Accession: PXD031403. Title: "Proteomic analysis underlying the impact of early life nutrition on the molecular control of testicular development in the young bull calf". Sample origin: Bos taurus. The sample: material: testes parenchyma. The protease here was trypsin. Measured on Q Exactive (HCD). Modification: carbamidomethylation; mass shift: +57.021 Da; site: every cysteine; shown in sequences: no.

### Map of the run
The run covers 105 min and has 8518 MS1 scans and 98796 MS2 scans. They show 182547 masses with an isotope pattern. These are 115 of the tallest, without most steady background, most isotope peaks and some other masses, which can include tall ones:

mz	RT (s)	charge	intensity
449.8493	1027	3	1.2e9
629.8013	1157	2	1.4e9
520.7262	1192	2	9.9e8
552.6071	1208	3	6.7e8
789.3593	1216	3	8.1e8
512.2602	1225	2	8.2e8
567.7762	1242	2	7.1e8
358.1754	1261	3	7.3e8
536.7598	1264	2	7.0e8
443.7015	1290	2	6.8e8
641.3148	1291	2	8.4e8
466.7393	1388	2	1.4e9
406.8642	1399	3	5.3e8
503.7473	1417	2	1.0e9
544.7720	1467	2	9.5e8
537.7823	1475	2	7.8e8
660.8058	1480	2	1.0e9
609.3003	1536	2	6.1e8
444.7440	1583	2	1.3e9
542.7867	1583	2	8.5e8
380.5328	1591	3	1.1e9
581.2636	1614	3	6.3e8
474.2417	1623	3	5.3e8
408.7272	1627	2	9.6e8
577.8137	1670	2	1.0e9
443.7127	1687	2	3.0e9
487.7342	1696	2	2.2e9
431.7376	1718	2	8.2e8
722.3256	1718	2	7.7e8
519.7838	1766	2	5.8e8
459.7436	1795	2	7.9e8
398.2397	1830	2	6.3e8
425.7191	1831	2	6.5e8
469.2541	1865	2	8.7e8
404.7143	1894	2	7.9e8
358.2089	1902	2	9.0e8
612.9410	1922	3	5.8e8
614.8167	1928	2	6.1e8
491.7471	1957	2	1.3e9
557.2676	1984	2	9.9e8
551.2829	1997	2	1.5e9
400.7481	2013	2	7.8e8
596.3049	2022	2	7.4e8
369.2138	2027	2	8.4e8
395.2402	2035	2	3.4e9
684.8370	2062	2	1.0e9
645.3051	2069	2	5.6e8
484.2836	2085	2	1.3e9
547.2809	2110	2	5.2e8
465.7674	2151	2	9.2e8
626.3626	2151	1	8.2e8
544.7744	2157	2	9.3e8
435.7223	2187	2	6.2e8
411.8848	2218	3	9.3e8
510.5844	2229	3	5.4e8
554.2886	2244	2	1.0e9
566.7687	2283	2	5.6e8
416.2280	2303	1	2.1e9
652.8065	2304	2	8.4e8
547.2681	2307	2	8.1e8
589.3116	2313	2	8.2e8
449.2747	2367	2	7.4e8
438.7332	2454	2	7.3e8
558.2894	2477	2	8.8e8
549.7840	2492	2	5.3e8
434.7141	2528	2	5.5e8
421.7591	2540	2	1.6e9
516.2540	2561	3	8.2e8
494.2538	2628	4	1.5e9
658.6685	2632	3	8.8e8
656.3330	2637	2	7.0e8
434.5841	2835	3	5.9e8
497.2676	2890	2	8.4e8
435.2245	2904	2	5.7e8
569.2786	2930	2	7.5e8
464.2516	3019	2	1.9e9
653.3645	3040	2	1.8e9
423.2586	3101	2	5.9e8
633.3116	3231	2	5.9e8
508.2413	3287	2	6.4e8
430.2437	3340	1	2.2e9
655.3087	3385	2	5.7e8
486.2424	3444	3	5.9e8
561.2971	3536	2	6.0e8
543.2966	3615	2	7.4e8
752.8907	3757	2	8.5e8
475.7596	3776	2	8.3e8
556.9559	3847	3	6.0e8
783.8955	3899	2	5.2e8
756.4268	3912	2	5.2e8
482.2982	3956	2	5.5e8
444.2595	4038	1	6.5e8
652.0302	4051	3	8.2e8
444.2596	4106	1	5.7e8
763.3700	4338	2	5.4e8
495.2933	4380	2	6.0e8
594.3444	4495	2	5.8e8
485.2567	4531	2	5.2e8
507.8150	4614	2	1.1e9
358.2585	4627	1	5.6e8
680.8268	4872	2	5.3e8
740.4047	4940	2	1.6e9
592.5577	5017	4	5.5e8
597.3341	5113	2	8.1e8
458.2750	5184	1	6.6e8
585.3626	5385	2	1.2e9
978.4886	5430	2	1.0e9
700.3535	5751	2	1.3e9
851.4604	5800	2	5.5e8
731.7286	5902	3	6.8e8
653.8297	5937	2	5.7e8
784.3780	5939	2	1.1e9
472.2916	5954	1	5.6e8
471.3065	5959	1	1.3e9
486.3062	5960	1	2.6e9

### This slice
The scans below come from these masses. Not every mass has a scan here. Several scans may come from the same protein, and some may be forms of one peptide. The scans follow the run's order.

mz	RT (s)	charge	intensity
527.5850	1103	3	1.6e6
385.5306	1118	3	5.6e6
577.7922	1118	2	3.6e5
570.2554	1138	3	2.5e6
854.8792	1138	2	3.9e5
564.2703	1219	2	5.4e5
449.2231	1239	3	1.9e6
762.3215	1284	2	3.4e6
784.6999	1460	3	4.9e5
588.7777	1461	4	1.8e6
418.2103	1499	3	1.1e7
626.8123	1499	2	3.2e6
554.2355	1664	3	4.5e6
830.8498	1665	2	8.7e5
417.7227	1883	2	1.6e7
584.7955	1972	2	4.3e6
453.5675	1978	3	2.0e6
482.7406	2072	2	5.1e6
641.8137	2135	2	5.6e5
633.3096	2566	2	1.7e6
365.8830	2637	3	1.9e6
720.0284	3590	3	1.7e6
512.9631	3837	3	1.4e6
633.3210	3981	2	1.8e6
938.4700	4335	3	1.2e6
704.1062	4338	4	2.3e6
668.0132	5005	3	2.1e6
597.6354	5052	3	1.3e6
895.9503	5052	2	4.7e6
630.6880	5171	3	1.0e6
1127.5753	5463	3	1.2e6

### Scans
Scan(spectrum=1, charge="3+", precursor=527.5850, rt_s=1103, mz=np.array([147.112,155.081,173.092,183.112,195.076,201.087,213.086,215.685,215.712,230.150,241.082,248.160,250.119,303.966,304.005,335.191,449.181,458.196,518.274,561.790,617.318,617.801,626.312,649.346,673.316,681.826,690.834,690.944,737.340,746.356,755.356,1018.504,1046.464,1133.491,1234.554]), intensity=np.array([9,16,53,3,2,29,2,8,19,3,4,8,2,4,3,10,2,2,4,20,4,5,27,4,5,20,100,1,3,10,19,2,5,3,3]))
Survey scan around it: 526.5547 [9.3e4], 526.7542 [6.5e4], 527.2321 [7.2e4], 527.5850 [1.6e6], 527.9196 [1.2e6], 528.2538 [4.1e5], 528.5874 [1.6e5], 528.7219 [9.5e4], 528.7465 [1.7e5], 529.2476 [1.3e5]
Candidate sequences:
1. AEEESRTENSLSTK (99%)
From: GIGYF2 protein (GIGYF2, A7MB14)
Peak labels:
mz,ion
690.834,y12²⁺
173.092,a2
201.087,b2
626.312,y11²⁺
561.790,y10²⁺
681.826,y12-H2O²⁺
755.356,y13²⁺
335.191,y3
746.356,y13-H2O²⁺
147.112,y1
248.160,y2
617.801,y11-NH3²⁺
649.346,y6
518.274,y9²⁺
230.150,y2-H2O

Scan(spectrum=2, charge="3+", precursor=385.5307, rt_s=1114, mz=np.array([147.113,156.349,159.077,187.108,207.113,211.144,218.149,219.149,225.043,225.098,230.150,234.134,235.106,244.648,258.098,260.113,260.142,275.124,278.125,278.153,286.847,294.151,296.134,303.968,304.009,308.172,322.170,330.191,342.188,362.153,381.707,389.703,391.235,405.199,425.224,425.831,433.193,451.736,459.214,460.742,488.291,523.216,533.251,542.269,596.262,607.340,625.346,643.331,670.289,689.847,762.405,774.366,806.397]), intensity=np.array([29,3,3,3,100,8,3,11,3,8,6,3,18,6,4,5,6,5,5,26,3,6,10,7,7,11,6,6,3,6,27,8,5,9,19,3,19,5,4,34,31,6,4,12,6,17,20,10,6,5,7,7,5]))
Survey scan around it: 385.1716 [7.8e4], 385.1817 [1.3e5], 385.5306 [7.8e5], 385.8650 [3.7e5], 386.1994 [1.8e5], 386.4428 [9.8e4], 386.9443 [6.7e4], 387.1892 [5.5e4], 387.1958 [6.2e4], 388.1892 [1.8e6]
Candidate sequences:
1. AYASHHPIMK (99%)
From: Carboxypeptidase D (CPD, E1BLR9)
Peak labels:
mz,ion
207.113,a2
460.742,y8²⁺
488.291,y4
147.113,y1
381.707,y6²⁺
278.153,y2
625.346,y5
425.224,y7²⁺
433.193,ASHH internal
235.106,b2
542.269,y9²⁺
296.134,ASH internal
225.098,SH internal
211.144,PI internal
762.405,y6
244.648,y4²⁺
260.142,y2-H2O
278.125,ASH-H2O internal
275.124,HH internal
451.736,y8-H2O²⁺
391.235,y3
159.077,AS internal

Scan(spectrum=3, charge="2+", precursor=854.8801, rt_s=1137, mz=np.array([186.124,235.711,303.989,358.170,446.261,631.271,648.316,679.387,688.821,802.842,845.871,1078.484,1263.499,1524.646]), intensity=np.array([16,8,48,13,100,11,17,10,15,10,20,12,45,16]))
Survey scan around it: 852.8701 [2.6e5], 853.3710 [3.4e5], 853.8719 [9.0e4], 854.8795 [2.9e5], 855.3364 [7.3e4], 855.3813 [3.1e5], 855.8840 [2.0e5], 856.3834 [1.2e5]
Candidate sequences:
1. GKGDSADTDDVSDPTTK (90%)
From: Carboxypeptidase D (CPD, E1BLR9)
Peak labels:
mz,ion
446.261,y4
1263.499,b13
845.871,parent-H2O²⁺
648.316,y6
186.124,b2
358.170,b4
1078.484,y10
631.271,b7

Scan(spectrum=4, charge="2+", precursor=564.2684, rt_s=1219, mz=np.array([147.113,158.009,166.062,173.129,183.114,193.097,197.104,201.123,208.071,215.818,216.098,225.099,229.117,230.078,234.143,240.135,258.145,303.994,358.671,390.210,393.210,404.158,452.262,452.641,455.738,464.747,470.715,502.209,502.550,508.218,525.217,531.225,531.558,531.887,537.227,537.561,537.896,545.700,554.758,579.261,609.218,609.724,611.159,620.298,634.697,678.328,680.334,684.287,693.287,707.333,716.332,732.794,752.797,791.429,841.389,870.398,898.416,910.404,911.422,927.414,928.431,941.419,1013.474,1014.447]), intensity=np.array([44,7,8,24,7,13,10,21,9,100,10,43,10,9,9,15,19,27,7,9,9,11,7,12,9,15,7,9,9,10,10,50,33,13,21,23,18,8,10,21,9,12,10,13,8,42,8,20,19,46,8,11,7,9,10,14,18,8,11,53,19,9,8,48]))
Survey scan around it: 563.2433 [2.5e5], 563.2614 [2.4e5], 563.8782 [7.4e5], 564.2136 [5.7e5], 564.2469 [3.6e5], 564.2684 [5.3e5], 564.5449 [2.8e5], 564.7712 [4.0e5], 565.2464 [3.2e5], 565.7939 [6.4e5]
Candidate sequences:
1. ISGYSTEQSR (99%)
From: Early estrogen-induced gene 1 protein (FAM102A, Q1JP87)
Peak labels:
mz,ion
927.414,y8
1014.447,y9
707.333,y6
173.129,a2
201.123,b2
258.145,b3
240.135,b3-H2O
870.398,y7
620.298,y5
390.210,y3
183.114,b2-H2O
Likely co-fragmented peptide: GGDGYVDTESK [z=2] - y1 147.113, b3 230.078, y2 234.143, y5 579.261, y6 678.328, y7 841.389, y8 898.416

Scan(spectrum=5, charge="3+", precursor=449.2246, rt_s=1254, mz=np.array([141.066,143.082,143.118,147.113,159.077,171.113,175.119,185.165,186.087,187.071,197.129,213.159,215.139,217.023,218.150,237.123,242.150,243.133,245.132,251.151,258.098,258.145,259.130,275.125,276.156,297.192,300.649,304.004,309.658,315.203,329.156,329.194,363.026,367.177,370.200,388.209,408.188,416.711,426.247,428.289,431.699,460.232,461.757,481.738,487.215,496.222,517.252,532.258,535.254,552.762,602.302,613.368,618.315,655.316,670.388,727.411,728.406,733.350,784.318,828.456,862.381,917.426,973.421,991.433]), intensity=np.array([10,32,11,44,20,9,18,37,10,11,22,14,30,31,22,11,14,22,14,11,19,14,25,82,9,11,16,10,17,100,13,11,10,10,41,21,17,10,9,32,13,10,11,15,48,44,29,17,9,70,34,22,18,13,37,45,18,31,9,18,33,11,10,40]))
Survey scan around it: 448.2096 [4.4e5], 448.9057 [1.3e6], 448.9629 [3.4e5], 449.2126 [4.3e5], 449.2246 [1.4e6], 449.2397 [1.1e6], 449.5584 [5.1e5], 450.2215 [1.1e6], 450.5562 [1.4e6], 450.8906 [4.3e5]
Candidate sequences:
1. AAVIEEN[+0.9840]GREEK (99%)
From: non-specific serine/threonine protein kinase (SLK, G3X696)
Peak labels:
mz,ion
552.762,y9²⁺
487.215,y8-H2O²⁺
496.222,y8²⁺
147.113,y1
991.433,y8
602.302,y10²⁺
143.082,b2
733.350,y6
259.130,y2-NH3
618.315,y5
242.150,b3
258.145,y2-H2O
329.156,N[+0.9840]GR internal
431.699,y7²⁺
367.177,y6²⁺
973.421,y8-H2O
276.156,y2

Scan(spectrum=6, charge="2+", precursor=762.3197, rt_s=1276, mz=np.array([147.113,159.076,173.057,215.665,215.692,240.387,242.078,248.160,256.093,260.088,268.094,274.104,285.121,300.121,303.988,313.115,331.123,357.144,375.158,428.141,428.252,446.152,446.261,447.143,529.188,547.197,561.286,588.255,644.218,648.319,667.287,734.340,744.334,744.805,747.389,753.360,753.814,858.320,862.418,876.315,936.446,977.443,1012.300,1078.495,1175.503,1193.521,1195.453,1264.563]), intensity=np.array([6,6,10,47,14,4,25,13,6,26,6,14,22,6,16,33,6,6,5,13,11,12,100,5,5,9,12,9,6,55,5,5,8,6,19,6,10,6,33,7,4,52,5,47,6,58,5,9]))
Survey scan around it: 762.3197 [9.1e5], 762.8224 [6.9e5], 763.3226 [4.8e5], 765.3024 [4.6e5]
Against scan 3, this peptide measures about 185.12 Da lighter. The peaks in common include that scan's y4, y6 and y10. Moved by the same mass: scan 3's b7 to 446.152 (b5 here).
Candidate sequences:
1. GDSADTDDVSDPTTK (99%)
From: Carboxypeptidase D (CPD, E1BLR9)
Peak labels:
mz,ion
446.261,y4
1193.521,y11
648.319,y6
977.443,y9
1078.495,y10
862.418,y8
313.115,b4-H2O
260.088,b3
242.078,b3-H2O
747.389,y7
274.104,DSA internal
248.160,y2
428.141,b5-H2O
561.286,y5
446.152,b5
428.252,y4-H2O
173.057,b2
753.814,parent-NH3²⁺
588.255,y11-H2O²⁺
547.197,b6
1264.563,y12
876.315,b9
331.123,b4
159.076,SA internal
256.093,DSA-H2O internal
858.320,b9-H2O
300.121,SDP internal
1175.503,y11-H2O
147.113,y1
644.218,b7-H2O
667.287,y13-H2O²⁺
529.188,b6-H2O

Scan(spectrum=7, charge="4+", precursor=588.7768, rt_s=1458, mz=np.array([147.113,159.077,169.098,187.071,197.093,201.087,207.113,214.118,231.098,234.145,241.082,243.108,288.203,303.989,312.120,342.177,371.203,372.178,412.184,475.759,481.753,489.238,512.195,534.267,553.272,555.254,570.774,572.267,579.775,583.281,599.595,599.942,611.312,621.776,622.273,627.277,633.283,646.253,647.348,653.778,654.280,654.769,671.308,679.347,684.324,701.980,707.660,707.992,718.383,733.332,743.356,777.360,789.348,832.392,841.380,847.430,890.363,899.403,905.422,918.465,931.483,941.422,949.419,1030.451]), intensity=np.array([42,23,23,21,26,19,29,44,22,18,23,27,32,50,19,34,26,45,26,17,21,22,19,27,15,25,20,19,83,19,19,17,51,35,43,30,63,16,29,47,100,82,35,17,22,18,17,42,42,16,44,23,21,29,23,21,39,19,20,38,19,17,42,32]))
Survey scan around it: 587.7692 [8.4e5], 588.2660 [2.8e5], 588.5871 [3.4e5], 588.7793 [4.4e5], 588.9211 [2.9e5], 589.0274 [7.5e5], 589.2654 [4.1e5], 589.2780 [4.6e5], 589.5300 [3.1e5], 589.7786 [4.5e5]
Candidate sequences:
1. VNQLTDTDYHTTSQHPETHK (90%)
From: Anion exchange protein (SLC4A1, Q9XSW5)
Peak labels:
mz,ion
633.283,y16³⁺
611.312,y5
214.118,b2
147.113,y1
949.419,y16²⁺
342.177,b3
197.093,b2-NH3
841.380,y14²⁺
489.238,y12³⁺
599.595,y15³⁺
583.281,y10²⁺
733.332,y12²⁺

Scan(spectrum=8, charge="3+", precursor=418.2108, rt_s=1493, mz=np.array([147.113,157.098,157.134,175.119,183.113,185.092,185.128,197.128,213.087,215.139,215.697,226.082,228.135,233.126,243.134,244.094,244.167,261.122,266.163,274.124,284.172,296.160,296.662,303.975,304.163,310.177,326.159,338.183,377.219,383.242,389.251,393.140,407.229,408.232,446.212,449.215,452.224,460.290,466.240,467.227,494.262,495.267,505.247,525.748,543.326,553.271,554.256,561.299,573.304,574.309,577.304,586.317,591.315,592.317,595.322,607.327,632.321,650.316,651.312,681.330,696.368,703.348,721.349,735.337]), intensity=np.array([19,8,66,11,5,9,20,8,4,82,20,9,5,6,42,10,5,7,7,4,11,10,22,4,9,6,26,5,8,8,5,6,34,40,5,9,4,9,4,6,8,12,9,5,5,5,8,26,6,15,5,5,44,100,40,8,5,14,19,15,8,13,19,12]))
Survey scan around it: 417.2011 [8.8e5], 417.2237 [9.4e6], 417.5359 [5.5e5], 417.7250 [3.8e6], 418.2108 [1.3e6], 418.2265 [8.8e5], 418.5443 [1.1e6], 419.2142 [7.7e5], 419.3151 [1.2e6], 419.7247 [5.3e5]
Candidate sequences:
1. ALENETPDVHK (99%)
From: non-specific serine/threonine protein kinase (SLK, G3X696)
Peak labels:
mz,ion
157.134,a2
595.322,y5
185.128,b2
147.113,y1
284.172,y2
296.160,b3-H2O
383.242,y3
696.368,y6
266.163,y2-H2O
577.304,y5-H2O
525.748,y9-H2O²⁺

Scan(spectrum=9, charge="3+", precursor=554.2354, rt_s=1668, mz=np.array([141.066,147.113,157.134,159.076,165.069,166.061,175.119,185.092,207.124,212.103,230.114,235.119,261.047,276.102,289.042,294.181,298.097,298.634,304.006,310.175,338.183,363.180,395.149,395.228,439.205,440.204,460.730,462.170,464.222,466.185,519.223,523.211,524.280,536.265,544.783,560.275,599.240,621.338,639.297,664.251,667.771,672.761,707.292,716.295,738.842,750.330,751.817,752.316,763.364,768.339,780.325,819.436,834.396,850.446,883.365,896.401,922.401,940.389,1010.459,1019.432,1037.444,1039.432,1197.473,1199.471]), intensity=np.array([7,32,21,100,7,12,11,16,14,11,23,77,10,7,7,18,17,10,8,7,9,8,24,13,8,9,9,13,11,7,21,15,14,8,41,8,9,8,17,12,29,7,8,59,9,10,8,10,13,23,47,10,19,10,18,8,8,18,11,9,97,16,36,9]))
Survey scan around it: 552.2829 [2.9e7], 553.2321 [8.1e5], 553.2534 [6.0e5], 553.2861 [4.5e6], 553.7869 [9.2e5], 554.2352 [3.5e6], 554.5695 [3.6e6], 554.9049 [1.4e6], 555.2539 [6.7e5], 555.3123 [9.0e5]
Candidate sequences:
1. TGAPHCPGDEDETFK (99%)
From: Carboxypeptidase D (CPD, E1BLR9)
Peak labels:
mz,ion
159.076,b2
1037.444,y9
235.119,PH internal
716.295,y12²⁺
780.325,y14²⁺
1197.473,y10
147.113,y1
667.771,y11²⁺
395.149,PHC internal
768.339,y6
230.114,b3
519.223,y9²⁺
883.365,y7
294.181,y2
940.389,y8
639.297,y5
298.097,HC internal
207.124,PH-CO internal
395.228,y3
664.251,PHCPGD internal
212.103,b3-H2O
464.222,b5
752.316,y13²⁺ isotope
750.330,y6-H2O
1019.432,y9-H2O
599.240,y10²⁺
363.180,GAPH internal
751.817,y13²⁺
707.292,y12-H2O²⁺
141.066,b2-H2O
466.185,APHC internal

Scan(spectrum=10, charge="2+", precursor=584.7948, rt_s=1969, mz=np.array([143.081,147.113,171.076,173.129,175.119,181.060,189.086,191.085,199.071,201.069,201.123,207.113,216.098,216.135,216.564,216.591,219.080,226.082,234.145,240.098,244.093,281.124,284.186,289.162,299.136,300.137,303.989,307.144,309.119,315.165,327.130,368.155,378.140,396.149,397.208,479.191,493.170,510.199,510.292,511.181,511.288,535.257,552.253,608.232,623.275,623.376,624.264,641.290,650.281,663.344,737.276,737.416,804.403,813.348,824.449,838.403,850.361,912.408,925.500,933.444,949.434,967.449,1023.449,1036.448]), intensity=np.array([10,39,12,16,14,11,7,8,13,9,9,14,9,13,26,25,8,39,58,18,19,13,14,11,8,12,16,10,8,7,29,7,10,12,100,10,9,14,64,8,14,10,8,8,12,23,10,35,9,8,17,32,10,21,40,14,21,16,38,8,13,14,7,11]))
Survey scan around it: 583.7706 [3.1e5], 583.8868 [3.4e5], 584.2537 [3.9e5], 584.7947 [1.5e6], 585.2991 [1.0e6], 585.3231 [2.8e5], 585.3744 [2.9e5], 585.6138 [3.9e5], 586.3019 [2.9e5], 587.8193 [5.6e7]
Candidate sequences:
1. ENTSNIIYSK (99%)
From: Golgin subfamily A member 5 (GOLGA5, A5D7A5)
Peak labels:
mz,ion
397.208,y3
510.292,y4
234.145,y2
824.449,y7
147.113,y1
226.082,b2-H2O
925.500,y8
641.290,b6-H2O
737.416,y6
327.130,b3-H2O
623.376,y5
244.093,b2
216.135,y2-H2O
171.076,TS-H2O internal
216.098,a2
189.086,TS internal
315.165,SNI internal

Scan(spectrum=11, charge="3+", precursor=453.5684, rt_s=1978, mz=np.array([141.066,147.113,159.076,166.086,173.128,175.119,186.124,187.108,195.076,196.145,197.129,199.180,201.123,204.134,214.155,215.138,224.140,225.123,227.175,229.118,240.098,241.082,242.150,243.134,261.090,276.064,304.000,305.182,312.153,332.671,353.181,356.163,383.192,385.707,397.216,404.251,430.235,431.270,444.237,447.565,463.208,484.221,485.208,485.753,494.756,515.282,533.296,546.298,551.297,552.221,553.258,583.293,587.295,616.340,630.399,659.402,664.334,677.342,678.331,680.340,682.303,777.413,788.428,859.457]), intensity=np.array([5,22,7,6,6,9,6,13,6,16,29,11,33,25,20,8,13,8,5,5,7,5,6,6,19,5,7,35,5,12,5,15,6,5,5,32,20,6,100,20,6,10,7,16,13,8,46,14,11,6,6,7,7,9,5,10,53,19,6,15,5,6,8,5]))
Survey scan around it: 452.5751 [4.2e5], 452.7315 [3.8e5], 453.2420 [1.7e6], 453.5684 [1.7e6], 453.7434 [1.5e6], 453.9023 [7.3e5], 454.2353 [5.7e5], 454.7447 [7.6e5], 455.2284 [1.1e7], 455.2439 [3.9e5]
Candidate sequences:
1. QELEAELDRQK (99%)
From: Golgin subfamily A member 5 (GOLGA5, A5D7A5)
Peak labels:
mz,ion
147.113,y1
447.565,parent-H2O³⁺
430.235,y7²⁺
485.753,y8-H2O²⁺
546.298,y4
494.756,y8²⁺
551.297,y9²⁺
788.428,y6
240.098,b2-H2O
431.270,y3
553.258,b5-H2O
859.457,y7
353.181,b3-H2O
385.707,y6-H2O²⁺
682.303,b6-H2O
241.082,b2-NH3

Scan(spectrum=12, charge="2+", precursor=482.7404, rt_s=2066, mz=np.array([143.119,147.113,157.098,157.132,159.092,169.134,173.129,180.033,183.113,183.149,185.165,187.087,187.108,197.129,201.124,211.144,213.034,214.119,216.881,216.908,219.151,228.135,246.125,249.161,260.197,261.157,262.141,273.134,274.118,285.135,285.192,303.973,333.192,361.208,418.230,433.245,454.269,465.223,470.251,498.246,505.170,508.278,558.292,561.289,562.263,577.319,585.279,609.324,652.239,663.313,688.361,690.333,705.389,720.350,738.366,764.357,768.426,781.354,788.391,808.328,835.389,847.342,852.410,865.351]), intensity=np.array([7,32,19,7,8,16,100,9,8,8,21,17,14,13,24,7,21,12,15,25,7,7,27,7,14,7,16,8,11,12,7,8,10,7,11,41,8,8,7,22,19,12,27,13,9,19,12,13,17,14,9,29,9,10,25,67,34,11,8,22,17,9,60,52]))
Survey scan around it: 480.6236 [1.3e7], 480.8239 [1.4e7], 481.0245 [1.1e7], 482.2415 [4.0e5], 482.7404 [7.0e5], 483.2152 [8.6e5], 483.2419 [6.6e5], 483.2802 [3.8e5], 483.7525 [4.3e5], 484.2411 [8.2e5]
Candidate sequences:
1. SITTDNWK (99%)
From: Leukotriene A-4 hydrolase (LTA4H, Q3SZH7)
Peak labels:
mz,ion
173.129,a2
764.357,y6
147.113,y1
201.124,b2
663.313,y5
333.192,y2
562.263,y4
183.113,b2-H2O
159.092,immonium W

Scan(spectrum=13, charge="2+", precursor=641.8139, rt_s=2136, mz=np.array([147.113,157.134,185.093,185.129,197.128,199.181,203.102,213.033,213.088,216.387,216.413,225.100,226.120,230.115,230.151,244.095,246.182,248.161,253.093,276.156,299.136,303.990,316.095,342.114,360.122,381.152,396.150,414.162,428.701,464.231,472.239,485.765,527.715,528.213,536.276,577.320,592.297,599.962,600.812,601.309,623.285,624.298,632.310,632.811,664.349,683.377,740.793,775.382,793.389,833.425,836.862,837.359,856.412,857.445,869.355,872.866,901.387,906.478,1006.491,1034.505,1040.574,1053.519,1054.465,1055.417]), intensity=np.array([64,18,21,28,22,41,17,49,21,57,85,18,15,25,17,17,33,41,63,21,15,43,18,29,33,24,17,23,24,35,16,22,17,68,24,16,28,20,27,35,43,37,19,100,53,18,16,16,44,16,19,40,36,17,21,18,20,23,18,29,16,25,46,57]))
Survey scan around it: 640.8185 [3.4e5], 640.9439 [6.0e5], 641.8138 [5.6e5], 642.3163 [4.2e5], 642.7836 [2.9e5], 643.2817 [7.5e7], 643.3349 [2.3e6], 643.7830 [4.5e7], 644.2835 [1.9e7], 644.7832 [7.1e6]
Candidate sequences:
1. QTM[+15.9949]LESLSTEK (99%)
From: Golgin subfamily A member 5 (GOLGA5, A5D7A5)
Peak labels:
mz,ion
632.811,parent-H2O²⁺
147.113,y1
664.349,y6
793.389,y7
464.231,y4
360.122,b3-NH3
230.115,b2
1053.519,y9
906.478,y8
213.088,b2-NH3
276.156,y2
775.382,y7-H2O
577.320,y5

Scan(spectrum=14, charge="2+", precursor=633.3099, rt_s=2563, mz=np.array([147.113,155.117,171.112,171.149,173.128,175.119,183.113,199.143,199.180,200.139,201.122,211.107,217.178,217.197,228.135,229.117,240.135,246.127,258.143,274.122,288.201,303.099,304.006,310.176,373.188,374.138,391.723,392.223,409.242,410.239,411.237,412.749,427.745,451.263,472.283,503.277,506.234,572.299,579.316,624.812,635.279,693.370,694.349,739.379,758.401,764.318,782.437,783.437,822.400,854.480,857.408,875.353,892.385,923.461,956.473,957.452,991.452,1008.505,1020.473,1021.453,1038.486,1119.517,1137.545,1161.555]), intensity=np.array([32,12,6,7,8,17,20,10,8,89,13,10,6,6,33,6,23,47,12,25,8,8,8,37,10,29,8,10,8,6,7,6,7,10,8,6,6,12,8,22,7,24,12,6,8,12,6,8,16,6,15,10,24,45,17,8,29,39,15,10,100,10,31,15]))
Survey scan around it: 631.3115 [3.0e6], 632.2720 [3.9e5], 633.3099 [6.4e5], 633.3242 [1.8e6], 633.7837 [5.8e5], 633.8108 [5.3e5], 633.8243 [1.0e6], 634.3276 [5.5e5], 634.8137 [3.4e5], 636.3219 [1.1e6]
Candidate sequences:
1. NLDTENQYLR (99%)
From: Cell cycle progression 1 (CCPG1, A0ABI0NTR9)
Peak labels:
mz,ion
1038.486,y8
200.139,a2
923.461,y7
228.135,b2
693.370,y5
175.119,y1
822.400,y6
1020.473,y8-H2O
451.263,y3
211.107,b2-NH3
1021.453,y8-NH3
579.316,y4
288.201,y2
Likely co-fragmented peptide: KESYSVYVYK [z=2] - y1 147.113, b2 258.143, y2 310.176, y3 409.242, b7 857.408, b8 956.473, y8 1008.505, y9 1137.545

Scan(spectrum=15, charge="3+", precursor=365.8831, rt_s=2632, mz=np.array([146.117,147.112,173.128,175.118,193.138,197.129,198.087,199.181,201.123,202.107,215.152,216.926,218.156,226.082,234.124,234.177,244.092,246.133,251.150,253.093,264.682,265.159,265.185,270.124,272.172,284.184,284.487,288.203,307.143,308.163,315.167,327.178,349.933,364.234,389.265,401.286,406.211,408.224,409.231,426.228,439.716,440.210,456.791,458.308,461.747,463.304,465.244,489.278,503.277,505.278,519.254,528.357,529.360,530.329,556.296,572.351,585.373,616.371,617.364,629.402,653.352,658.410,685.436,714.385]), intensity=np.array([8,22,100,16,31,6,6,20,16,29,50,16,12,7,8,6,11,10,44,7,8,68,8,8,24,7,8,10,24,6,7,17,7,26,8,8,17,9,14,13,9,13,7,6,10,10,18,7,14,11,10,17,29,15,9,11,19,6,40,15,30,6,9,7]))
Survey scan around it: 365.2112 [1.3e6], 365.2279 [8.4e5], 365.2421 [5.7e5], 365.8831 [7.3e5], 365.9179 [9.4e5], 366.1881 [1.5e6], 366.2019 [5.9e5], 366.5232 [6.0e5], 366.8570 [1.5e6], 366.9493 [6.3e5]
Candidate sequences:
1. LHIVQVVCK (90%)
From: Chloride intracellular channel protein 1 (CLIC1, Q5E9B7)
Peak labels:
mz,ion
251.150,b2
364.234,b3
307.143,y2
147.112,y1
406.211,y3
505.278,y4
463.304,b4
Likely co-fragmented peptide: SADHLNGLLR [z=3] - y1 175.118, y2 288.203, y3 401.286, y4 458.308, y5 572.351, y6 685.436

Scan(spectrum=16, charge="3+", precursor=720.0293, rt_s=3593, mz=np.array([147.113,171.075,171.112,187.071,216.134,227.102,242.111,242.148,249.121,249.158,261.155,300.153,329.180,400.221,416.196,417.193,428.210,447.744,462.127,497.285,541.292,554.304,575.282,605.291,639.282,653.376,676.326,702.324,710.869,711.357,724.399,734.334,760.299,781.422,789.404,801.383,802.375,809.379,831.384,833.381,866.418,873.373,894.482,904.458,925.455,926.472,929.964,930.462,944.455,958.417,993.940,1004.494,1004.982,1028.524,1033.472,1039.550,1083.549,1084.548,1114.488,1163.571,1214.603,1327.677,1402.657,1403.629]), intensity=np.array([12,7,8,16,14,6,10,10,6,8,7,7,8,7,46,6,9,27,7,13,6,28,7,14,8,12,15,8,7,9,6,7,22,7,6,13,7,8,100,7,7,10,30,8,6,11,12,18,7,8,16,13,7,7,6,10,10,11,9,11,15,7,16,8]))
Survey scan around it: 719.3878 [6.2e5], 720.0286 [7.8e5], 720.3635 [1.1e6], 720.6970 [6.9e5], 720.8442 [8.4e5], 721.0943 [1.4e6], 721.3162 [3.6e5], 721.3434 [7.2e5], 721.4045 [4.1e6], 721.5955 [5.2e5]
Candidate sequences:
1. GEIGALSKPETMLPESENQK (99%)
From: non-specific serine/threonine protein kinase (SLK, G3X696)
Peak labels:
mz,ion
831.384,y7
416.196,y7²⁺
930.462,y17²⁺ isotope
1402.657,y12
187.071,b2
1214.603,b12
605.291,y5
929.964,y17²⁺
147.113,y1
1084.548,b11 isotope
926.472,y8-H2O
242.148,IGA internal
1083.549,b11
428.210,b5
329.180,GALS internal
809.379,y14²⁺
944.455,y8
734.334,y6
400.221,a5
300.153,b3
1327.677,b13
541.292,b6

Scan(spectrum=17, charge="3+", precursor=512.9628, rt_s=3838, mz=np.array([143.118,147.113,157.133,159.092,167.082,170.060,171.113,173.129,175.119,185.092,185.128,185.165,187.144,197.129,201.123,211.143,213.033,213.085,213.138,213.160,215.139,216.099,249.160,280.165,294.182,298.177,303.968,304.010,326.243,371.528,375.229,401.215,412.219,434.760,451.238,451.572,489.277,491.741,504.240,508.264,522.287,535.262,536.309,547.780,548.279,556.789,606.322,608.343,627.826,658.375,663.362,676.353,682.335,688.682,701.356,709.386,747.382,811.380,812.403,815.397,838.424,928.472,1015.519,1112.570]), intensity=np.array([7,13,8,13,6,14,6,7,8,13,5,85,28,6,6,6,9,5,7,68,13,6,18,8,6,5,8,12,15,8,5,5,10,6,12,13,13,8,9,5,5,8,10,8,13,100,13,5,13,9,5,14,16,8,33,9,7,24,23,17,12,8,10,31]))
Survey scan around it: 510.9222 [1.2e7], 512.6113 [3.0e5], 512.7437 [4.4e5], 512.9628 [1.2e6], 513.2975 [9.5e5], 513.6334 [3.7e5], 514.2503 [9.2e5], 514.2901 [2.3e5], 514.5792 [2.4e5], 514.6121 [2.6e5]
Candidate sequences:
1. IVIVPSLNPDGREK (99%)
From: Carboxypeptidase D (CPD, E1BLR9)
Peak labels:
mz,ion
556.789,y10²⁺
185.165,a2
213.160,b2
701.356,y6
1112.570,y10
815.397,y7
326.243,b3
606.322,y11²⁺
548.279,y10-NH3²⁺
185.092,PS internal
489.277,y4
147.113,y1
412.219,PSLN internal
1015.519,y9
547.780,y10-H2O²⁺
280.165,PSL-H2O internal
173.129,SL-CO internal
197.129,VP internal
167.082,PS-H2O internal
201.123,SL internal
508.264,y9²⁺
213.085,PD internal
298.177,PSL internal

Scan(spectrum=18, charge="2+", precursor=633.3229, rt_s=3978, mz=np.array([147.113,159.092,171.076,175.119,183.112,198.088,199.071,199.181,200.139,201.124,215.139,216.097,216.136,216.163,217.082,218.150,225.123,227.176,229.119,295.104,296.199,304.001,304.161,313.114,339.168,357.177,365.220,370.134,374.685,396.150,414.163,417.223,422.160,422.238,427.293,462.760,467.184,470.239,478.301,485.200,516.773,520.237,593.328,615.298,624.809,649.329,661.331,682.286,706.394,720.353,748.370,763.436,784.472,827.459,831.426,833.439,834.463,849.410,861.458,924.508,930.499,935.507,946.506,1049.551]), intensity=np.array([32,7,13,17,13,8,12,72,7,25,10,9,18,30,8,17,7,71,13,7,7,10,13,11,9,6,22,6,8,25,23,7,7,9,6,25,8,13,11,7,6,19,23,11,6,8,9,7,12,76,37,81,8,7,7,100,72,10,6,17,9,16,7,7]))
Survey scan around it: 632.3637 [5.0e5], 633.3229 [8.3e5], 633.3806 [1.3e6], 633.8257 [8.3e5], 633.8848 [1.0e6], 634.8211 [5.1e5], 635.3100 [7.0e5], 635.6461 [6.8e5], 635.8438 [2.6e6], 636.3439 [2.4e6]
Candidate sequences:
1. ESNTAGLDIFAK (65%)
2. ESNTAGIDIFAK (35%)
From: Chloride intracellular channel protein 1 (CLIC1, Q5E9B7)
Peak labels, taking the likeliest candidate:
mz,ion
763.436,y7
834.463,y8
147.113,y1
201.124,y2-NH3
593.328,y5
414.163,b4-H2O
365.220,y3
218.150,y2
935.507,y9
199.071,b2-H2O
313.114,b3-H2O
478.301,y4
217.082,b2
200.139,y2-H2O
1049.551,y10
485.200,b5-H2O
624.809,parent-NH3²⁺
357.177,AGLD internal
516.773,y10-NH3²⁺

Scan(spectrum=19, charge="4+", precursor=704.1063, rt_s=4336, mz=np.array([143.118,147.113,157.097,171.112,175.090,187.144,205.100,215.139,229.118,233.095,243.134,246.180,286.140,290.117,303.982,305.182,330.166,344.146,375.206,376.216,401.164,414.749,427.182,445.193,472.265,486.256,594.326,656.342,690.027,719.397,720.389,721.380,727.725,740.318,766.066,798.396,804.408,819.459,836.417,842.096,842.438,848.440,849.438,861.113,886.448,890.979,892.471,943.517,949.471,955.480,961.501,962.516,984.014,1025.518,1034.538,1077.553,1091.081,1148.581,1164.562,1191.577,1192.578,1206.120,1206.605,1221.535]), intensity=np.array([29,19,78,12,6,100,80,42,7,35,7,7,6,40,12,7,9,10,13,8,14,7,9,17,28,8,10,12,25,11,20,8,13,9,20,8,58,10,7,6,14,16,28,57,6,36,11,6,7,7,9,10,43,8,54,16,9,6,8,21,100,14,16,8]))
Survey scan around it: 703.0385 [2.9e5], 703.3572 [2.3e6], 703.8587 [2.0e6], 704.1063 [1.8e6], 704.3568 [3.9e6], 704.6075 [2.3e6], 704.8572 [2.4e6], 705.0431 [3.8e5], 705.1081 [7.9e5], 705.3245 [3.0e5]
Candidate sequences:
1. TMGIDDLTGEPLVQREDDRPETVVK (99%)
From: GTP:AMP phosphotransferase AK3, mitochondrial (AK3, P08760)
Peak labels:
mz,ion
205.100,a2
804.408,y21³⁺
861.113,y23³⁺
1034.538,y18²⁺
984.014,y17²⁺
215.139,y4-NH3²⁺
290.117,b3
890.979,y15²⁺
233.095,b2
143.118,GI-CO internal
472.265,y8²⁺
690.027,y18³⁺
766.066,y20³⁺
147.113,y1
445.193,DDLT internal
401.164,GIDD internal
1206.120,y21²⁺
842.438,y22³⁺ isotope
727.725,y19³⁺
171.112,GI internal
656.342,y17³⁺
344.146,IDD internal
594.326,y15³⁺
330.166,DLT internal
1091.081,y19²⁺
1025.518,y18-H2O²⁺
229.118,ID internal
246.180,y2
414.749,y7²⁺
842.096,y22³⁺
1148.581,y20²⁺
286.140,GID internal
943.517,y8

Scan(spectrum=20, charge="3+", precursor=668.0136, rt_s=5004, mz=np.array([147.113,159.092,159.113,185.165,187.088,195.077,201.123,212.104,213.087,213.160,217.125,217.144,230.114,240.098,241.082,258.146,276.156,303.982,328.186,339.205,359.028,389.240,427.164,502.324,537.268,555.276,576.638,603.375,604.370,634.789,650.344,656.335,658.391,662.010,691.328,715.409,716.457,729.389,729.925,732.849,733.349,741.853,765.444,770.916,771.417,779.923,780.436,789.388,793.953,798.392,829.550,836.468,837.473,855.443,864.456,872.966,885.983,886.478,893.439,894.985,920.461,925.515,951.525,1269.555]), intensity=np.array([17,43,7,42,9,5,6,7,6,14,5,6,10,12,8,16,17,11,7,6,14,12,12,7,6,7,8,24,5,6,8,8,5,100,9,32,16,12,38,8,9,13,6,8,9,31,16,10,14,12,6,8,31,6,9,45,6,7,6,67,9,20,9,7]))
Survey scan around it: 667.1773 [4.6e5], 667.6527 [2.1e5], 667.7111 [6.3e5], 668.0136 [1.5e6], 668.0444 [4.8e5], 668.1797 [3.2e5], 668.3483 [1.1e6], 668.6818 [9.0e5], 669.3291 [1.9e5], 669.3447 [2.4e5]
Candidate sequences:
1. QEWENNRESLITLIEK (99%)
From: Carboxypeptidase D (CPD, E1BLR9)
Peak labels:
mz,ion
662.010,parent-H2O³⁺
872.966,y14²⁺
159.092,immonium W
715.409,y12²⁺
779.923,y13²⁺
603.375,y5
276.156,y2
147.113,y1
716.457,y6
258.146,y2-H2O
741.853,b12-H2O²⁺
389.240,y3
240.098,b2-H2O
798.392,b13-H2O²⁺
427.164,b3-NH3
230.114,a2
771.417,y13-NH3²⁺
864.456,y14-NH3²⁺
691.328,b11-H2O²⁺
241.082,b2-NH3
770.916,y13-H2O²⁺
1269.555,b10-NH3
502.324,y4
634.789,b10-H2O²⁺
201.123,SL internal

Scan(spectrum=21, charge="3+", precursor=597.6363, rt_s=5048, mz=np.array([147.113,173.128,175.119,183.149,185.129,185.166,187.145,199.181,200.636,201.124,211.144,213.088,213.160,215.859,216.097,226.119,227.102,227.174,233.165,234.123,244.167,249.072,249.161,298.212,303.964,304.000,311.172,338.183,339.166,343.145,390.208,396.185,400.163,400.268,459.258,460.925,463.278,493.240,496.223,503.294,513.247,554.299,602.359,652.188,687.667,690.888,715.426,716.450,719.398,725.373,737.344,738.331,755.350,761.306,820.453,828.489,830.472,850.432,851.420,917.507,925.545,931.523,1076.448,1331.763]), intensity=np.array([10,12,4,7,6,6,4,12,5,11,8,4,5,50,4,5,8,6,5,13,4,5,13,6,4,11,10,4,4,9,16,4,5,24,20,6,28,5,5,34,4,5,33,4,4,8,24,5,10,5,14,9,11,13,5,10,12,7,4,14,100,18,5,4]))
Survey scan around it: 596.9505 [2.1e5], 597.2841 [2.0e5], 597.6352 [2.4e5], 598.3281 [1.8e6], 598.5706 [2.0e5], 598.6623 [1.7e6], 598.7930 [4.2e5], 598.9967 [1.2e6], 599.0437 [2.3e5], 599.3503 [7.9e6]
Candidate sequences:
1. NFGTDPEVTDLVLNTR (99%)
From: Carboxypeptidase D (CPD, E1BLR9)
Peak labels:
mz,ion
503.294,y4
602.359,y5
931.523,y8
390.208,y3
761.306,b7
234.123,a2
830.472,y7
1076.448,b10
175.119,y1

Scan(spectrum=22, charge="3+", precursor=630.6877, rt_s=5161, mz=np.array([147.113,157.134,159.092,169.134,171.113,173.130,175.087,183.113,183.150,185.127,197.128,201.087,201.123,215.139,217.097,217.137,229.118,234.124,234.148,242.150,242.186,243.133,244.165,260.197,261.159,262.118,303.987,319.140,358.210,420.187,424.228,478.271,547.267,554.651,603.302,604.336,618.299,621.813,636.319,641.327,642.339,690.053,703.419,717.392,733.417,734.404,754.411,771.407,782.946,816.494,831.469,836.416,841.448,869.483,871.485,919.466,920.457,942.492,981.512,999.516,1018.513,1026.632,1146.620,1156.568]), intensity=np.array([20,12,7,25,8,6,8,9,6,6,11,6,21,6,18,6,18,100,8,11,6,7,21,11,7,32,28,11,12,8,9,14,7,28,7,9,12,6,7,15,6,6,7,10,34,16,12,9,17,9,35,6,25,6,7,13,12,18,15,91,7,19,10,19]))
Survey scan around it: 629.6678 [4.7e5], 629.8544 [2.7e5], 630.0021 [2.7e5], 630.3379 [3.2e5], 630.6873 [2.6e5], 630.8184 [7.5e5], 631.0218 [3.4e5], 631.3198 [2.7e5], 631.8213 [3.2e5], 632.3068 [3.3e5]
Candidate sequences:
1. IDPVSNTHPLLVFVNPK (99%)
From: Diacylglycerol kinase alpha (DGKA, A0JN54)
Peak labels:
mz,ion
831.469,y15²⁺
733.417,y13²⁺
554.651,y15³⁺
201.123,a2
244.165,y2
147.113,y1
1026.632,y9
229.118,b2
782.946,y14²⁺
358.210,y3
717.392,b13²⁺
604.336,y5
816.494,y7
703.419,y6
Likely co-fragmented peptide: NFGTSLYSMIK [z=2] - y2 260.197, b2 262.118, b3 319.140, b4 420.187, y4 478.271, y6 754.411, y7 841.448, y8 942.492, y9 999.516

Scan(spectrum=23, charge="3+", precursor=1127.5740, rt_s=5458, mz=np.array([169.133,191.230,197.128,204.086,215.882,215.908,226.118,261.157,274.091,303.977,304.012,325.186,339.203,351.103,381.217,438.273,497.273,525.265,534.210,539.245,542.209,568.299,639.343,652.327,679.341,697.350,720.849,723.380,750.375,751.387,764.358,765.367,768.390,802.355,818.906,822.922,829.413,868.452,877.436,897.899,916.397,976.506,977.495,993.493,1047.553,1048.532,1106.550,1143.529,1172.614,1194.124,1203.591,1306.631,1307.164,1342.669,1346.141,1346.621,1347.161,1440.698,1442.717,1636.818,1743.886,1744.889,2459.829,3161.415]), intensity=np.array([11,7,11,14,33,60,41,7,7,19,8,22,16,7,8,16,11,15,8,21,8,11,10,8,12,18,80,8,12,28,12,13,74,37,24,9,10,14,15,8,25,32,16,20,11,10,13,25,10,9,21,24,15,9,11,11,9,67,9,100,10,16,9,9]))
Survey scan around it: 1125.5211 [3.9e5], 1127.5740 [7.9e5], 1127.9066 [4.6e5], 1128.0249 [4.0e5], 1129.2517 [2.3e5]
Candidate sequences:
1. AEPQVTAAPQPSEPQLVPVPSININPEDAENK isolated at M+1 (90%)
From: non-specific serine/threonine protein kinase (SLK, G3X696)
Peak labels:
mz,ion
1636.818,y15
720.849,y13²⁺
768.390,b8
1440.698,y13
226.118,PQ internal
802.355,y7
916.397,y8
1143.529,y10
818.906,y15²⁺
1306.631,b13
325.186,PQV internal
539.245,PQPSE internal
993.493,b10
697.350,b7
1744.889,b17 isotope
339.203,PQL internal
438.273,PQLV internal
525.265,b5
868.452,y16²⁺
750.375,b8-H2O
679.341,b7-H2O
169.133,VP-CO internal
497.273,a5
197.128,VP internal
639.343,PSININ internal
1743.886,b17
1194.124,y22²⁺
652.327,PSEPQL internal
542.209,PEDAE internal
261.157,y2

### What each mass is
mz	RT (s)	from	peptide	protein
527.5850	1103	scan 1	AEEESRTENSLSTK	GIGYF2
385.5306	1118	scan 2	AYASHHPIMK	CPD
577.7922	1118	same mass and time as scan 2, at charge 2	AYASHHPIMK	CPD
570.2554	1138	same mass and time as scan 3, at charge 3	GKGDSADTDDVSDPTTK	CPD
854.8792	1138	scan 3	GKGDSADTDDVSDPTTK	CPD
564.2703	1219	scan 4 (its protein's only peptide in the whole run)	ISGYSTEQSR	FAM102A (rests on one peptide)
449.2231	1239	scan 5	AAVIEEN[+0.9840]GREEK	SLK
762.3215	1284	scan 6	GDSADTDDVSDPTTK	CPD
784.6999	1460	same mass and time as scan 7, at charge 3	VNQLTDTDYHTTSQHPETHK	SLC4A1
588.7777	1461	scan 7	VNQLTDTDYHTTSQHPETHK	SLC4A1
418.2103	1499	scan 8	ALENETPDVHK	SLK
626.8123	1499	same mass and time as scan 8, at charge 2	ALENETPDVHK	SLK
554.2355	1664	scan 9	TGAPHCPGDEDETFK	CPD
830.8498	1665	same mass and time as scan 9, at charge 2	TGAPHCPGDEDETFK	CPD
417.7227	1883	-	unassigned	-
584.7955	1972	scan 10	ENTSNIIYSK	GOLGA5
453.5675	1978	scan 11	QELEAELDRQK	GOLGA5
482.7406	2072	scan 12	SITTDNWK	LTA4H
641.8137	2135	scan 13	QTM[+15.9949]LESLSTEK	GOLGA5
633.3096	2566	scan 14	NLDTENQYLR	CCPG1
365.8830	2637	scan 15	LHIVQVVCK	CLIC1
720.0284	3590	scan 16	GEIGALSKPETMLPESENQK	SLK
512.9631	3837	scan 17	IVIVPSLNPDGREK	CPD
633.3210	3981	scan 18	ESNTAGLDIFAK (I or L uncertain)	CLIC1
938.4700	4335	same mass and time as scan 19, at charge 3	TMGIDDLTGEPLVQREDDRPETVVK	AK3
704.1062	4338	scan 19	TMGIDDLTGEPLVQREDDRPETVVK	AK3
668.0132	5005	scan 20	QEWENNRESLITLIEK	CPD
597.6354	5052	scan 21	NFGTDPEVTDLVLNTR	CPD
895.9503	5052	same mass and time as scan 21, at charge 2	NFGTDPEVTDLVLNTR	CPD
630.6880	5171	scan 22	IDPVSNTHPLLVFVNPK	DGKA
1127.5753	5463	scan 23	AEPQVTAAPQPSEPQLVPVPSININPEDAENK isolated at M+1	SLK

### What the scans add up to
- Scans 2, 3, 6, 9, 17, 20 and 21: 7 peptides of Carboxypeptidase D (CPD, E1BLR9). These scans cover residues 293-317, 363-378, 583-598, 883-899 and 1027-1040 of its 1377 residues.
- Scans 5, 8, 16 and 23: 4 peptides of non-specific serine/threonine protein kinase (SLK, G3X696). These scans cover residues 416-427, 668-678 and 698-749 of its 1240 residues.
- Scans 10, 11 and 13: 3 peptides of Golgin subfamily A member 5 (GOLGA5, A5D7A5). These scans cover residues 30-39, 530-540 and 603-613 of its 732 residues.
- Scans 15 and 18: 2 peptides of Chloride intracellular channel protein 1 (CLIC1, Q5E9B7). These scans cover residues 102-113 and 184-192 of its 241 residues.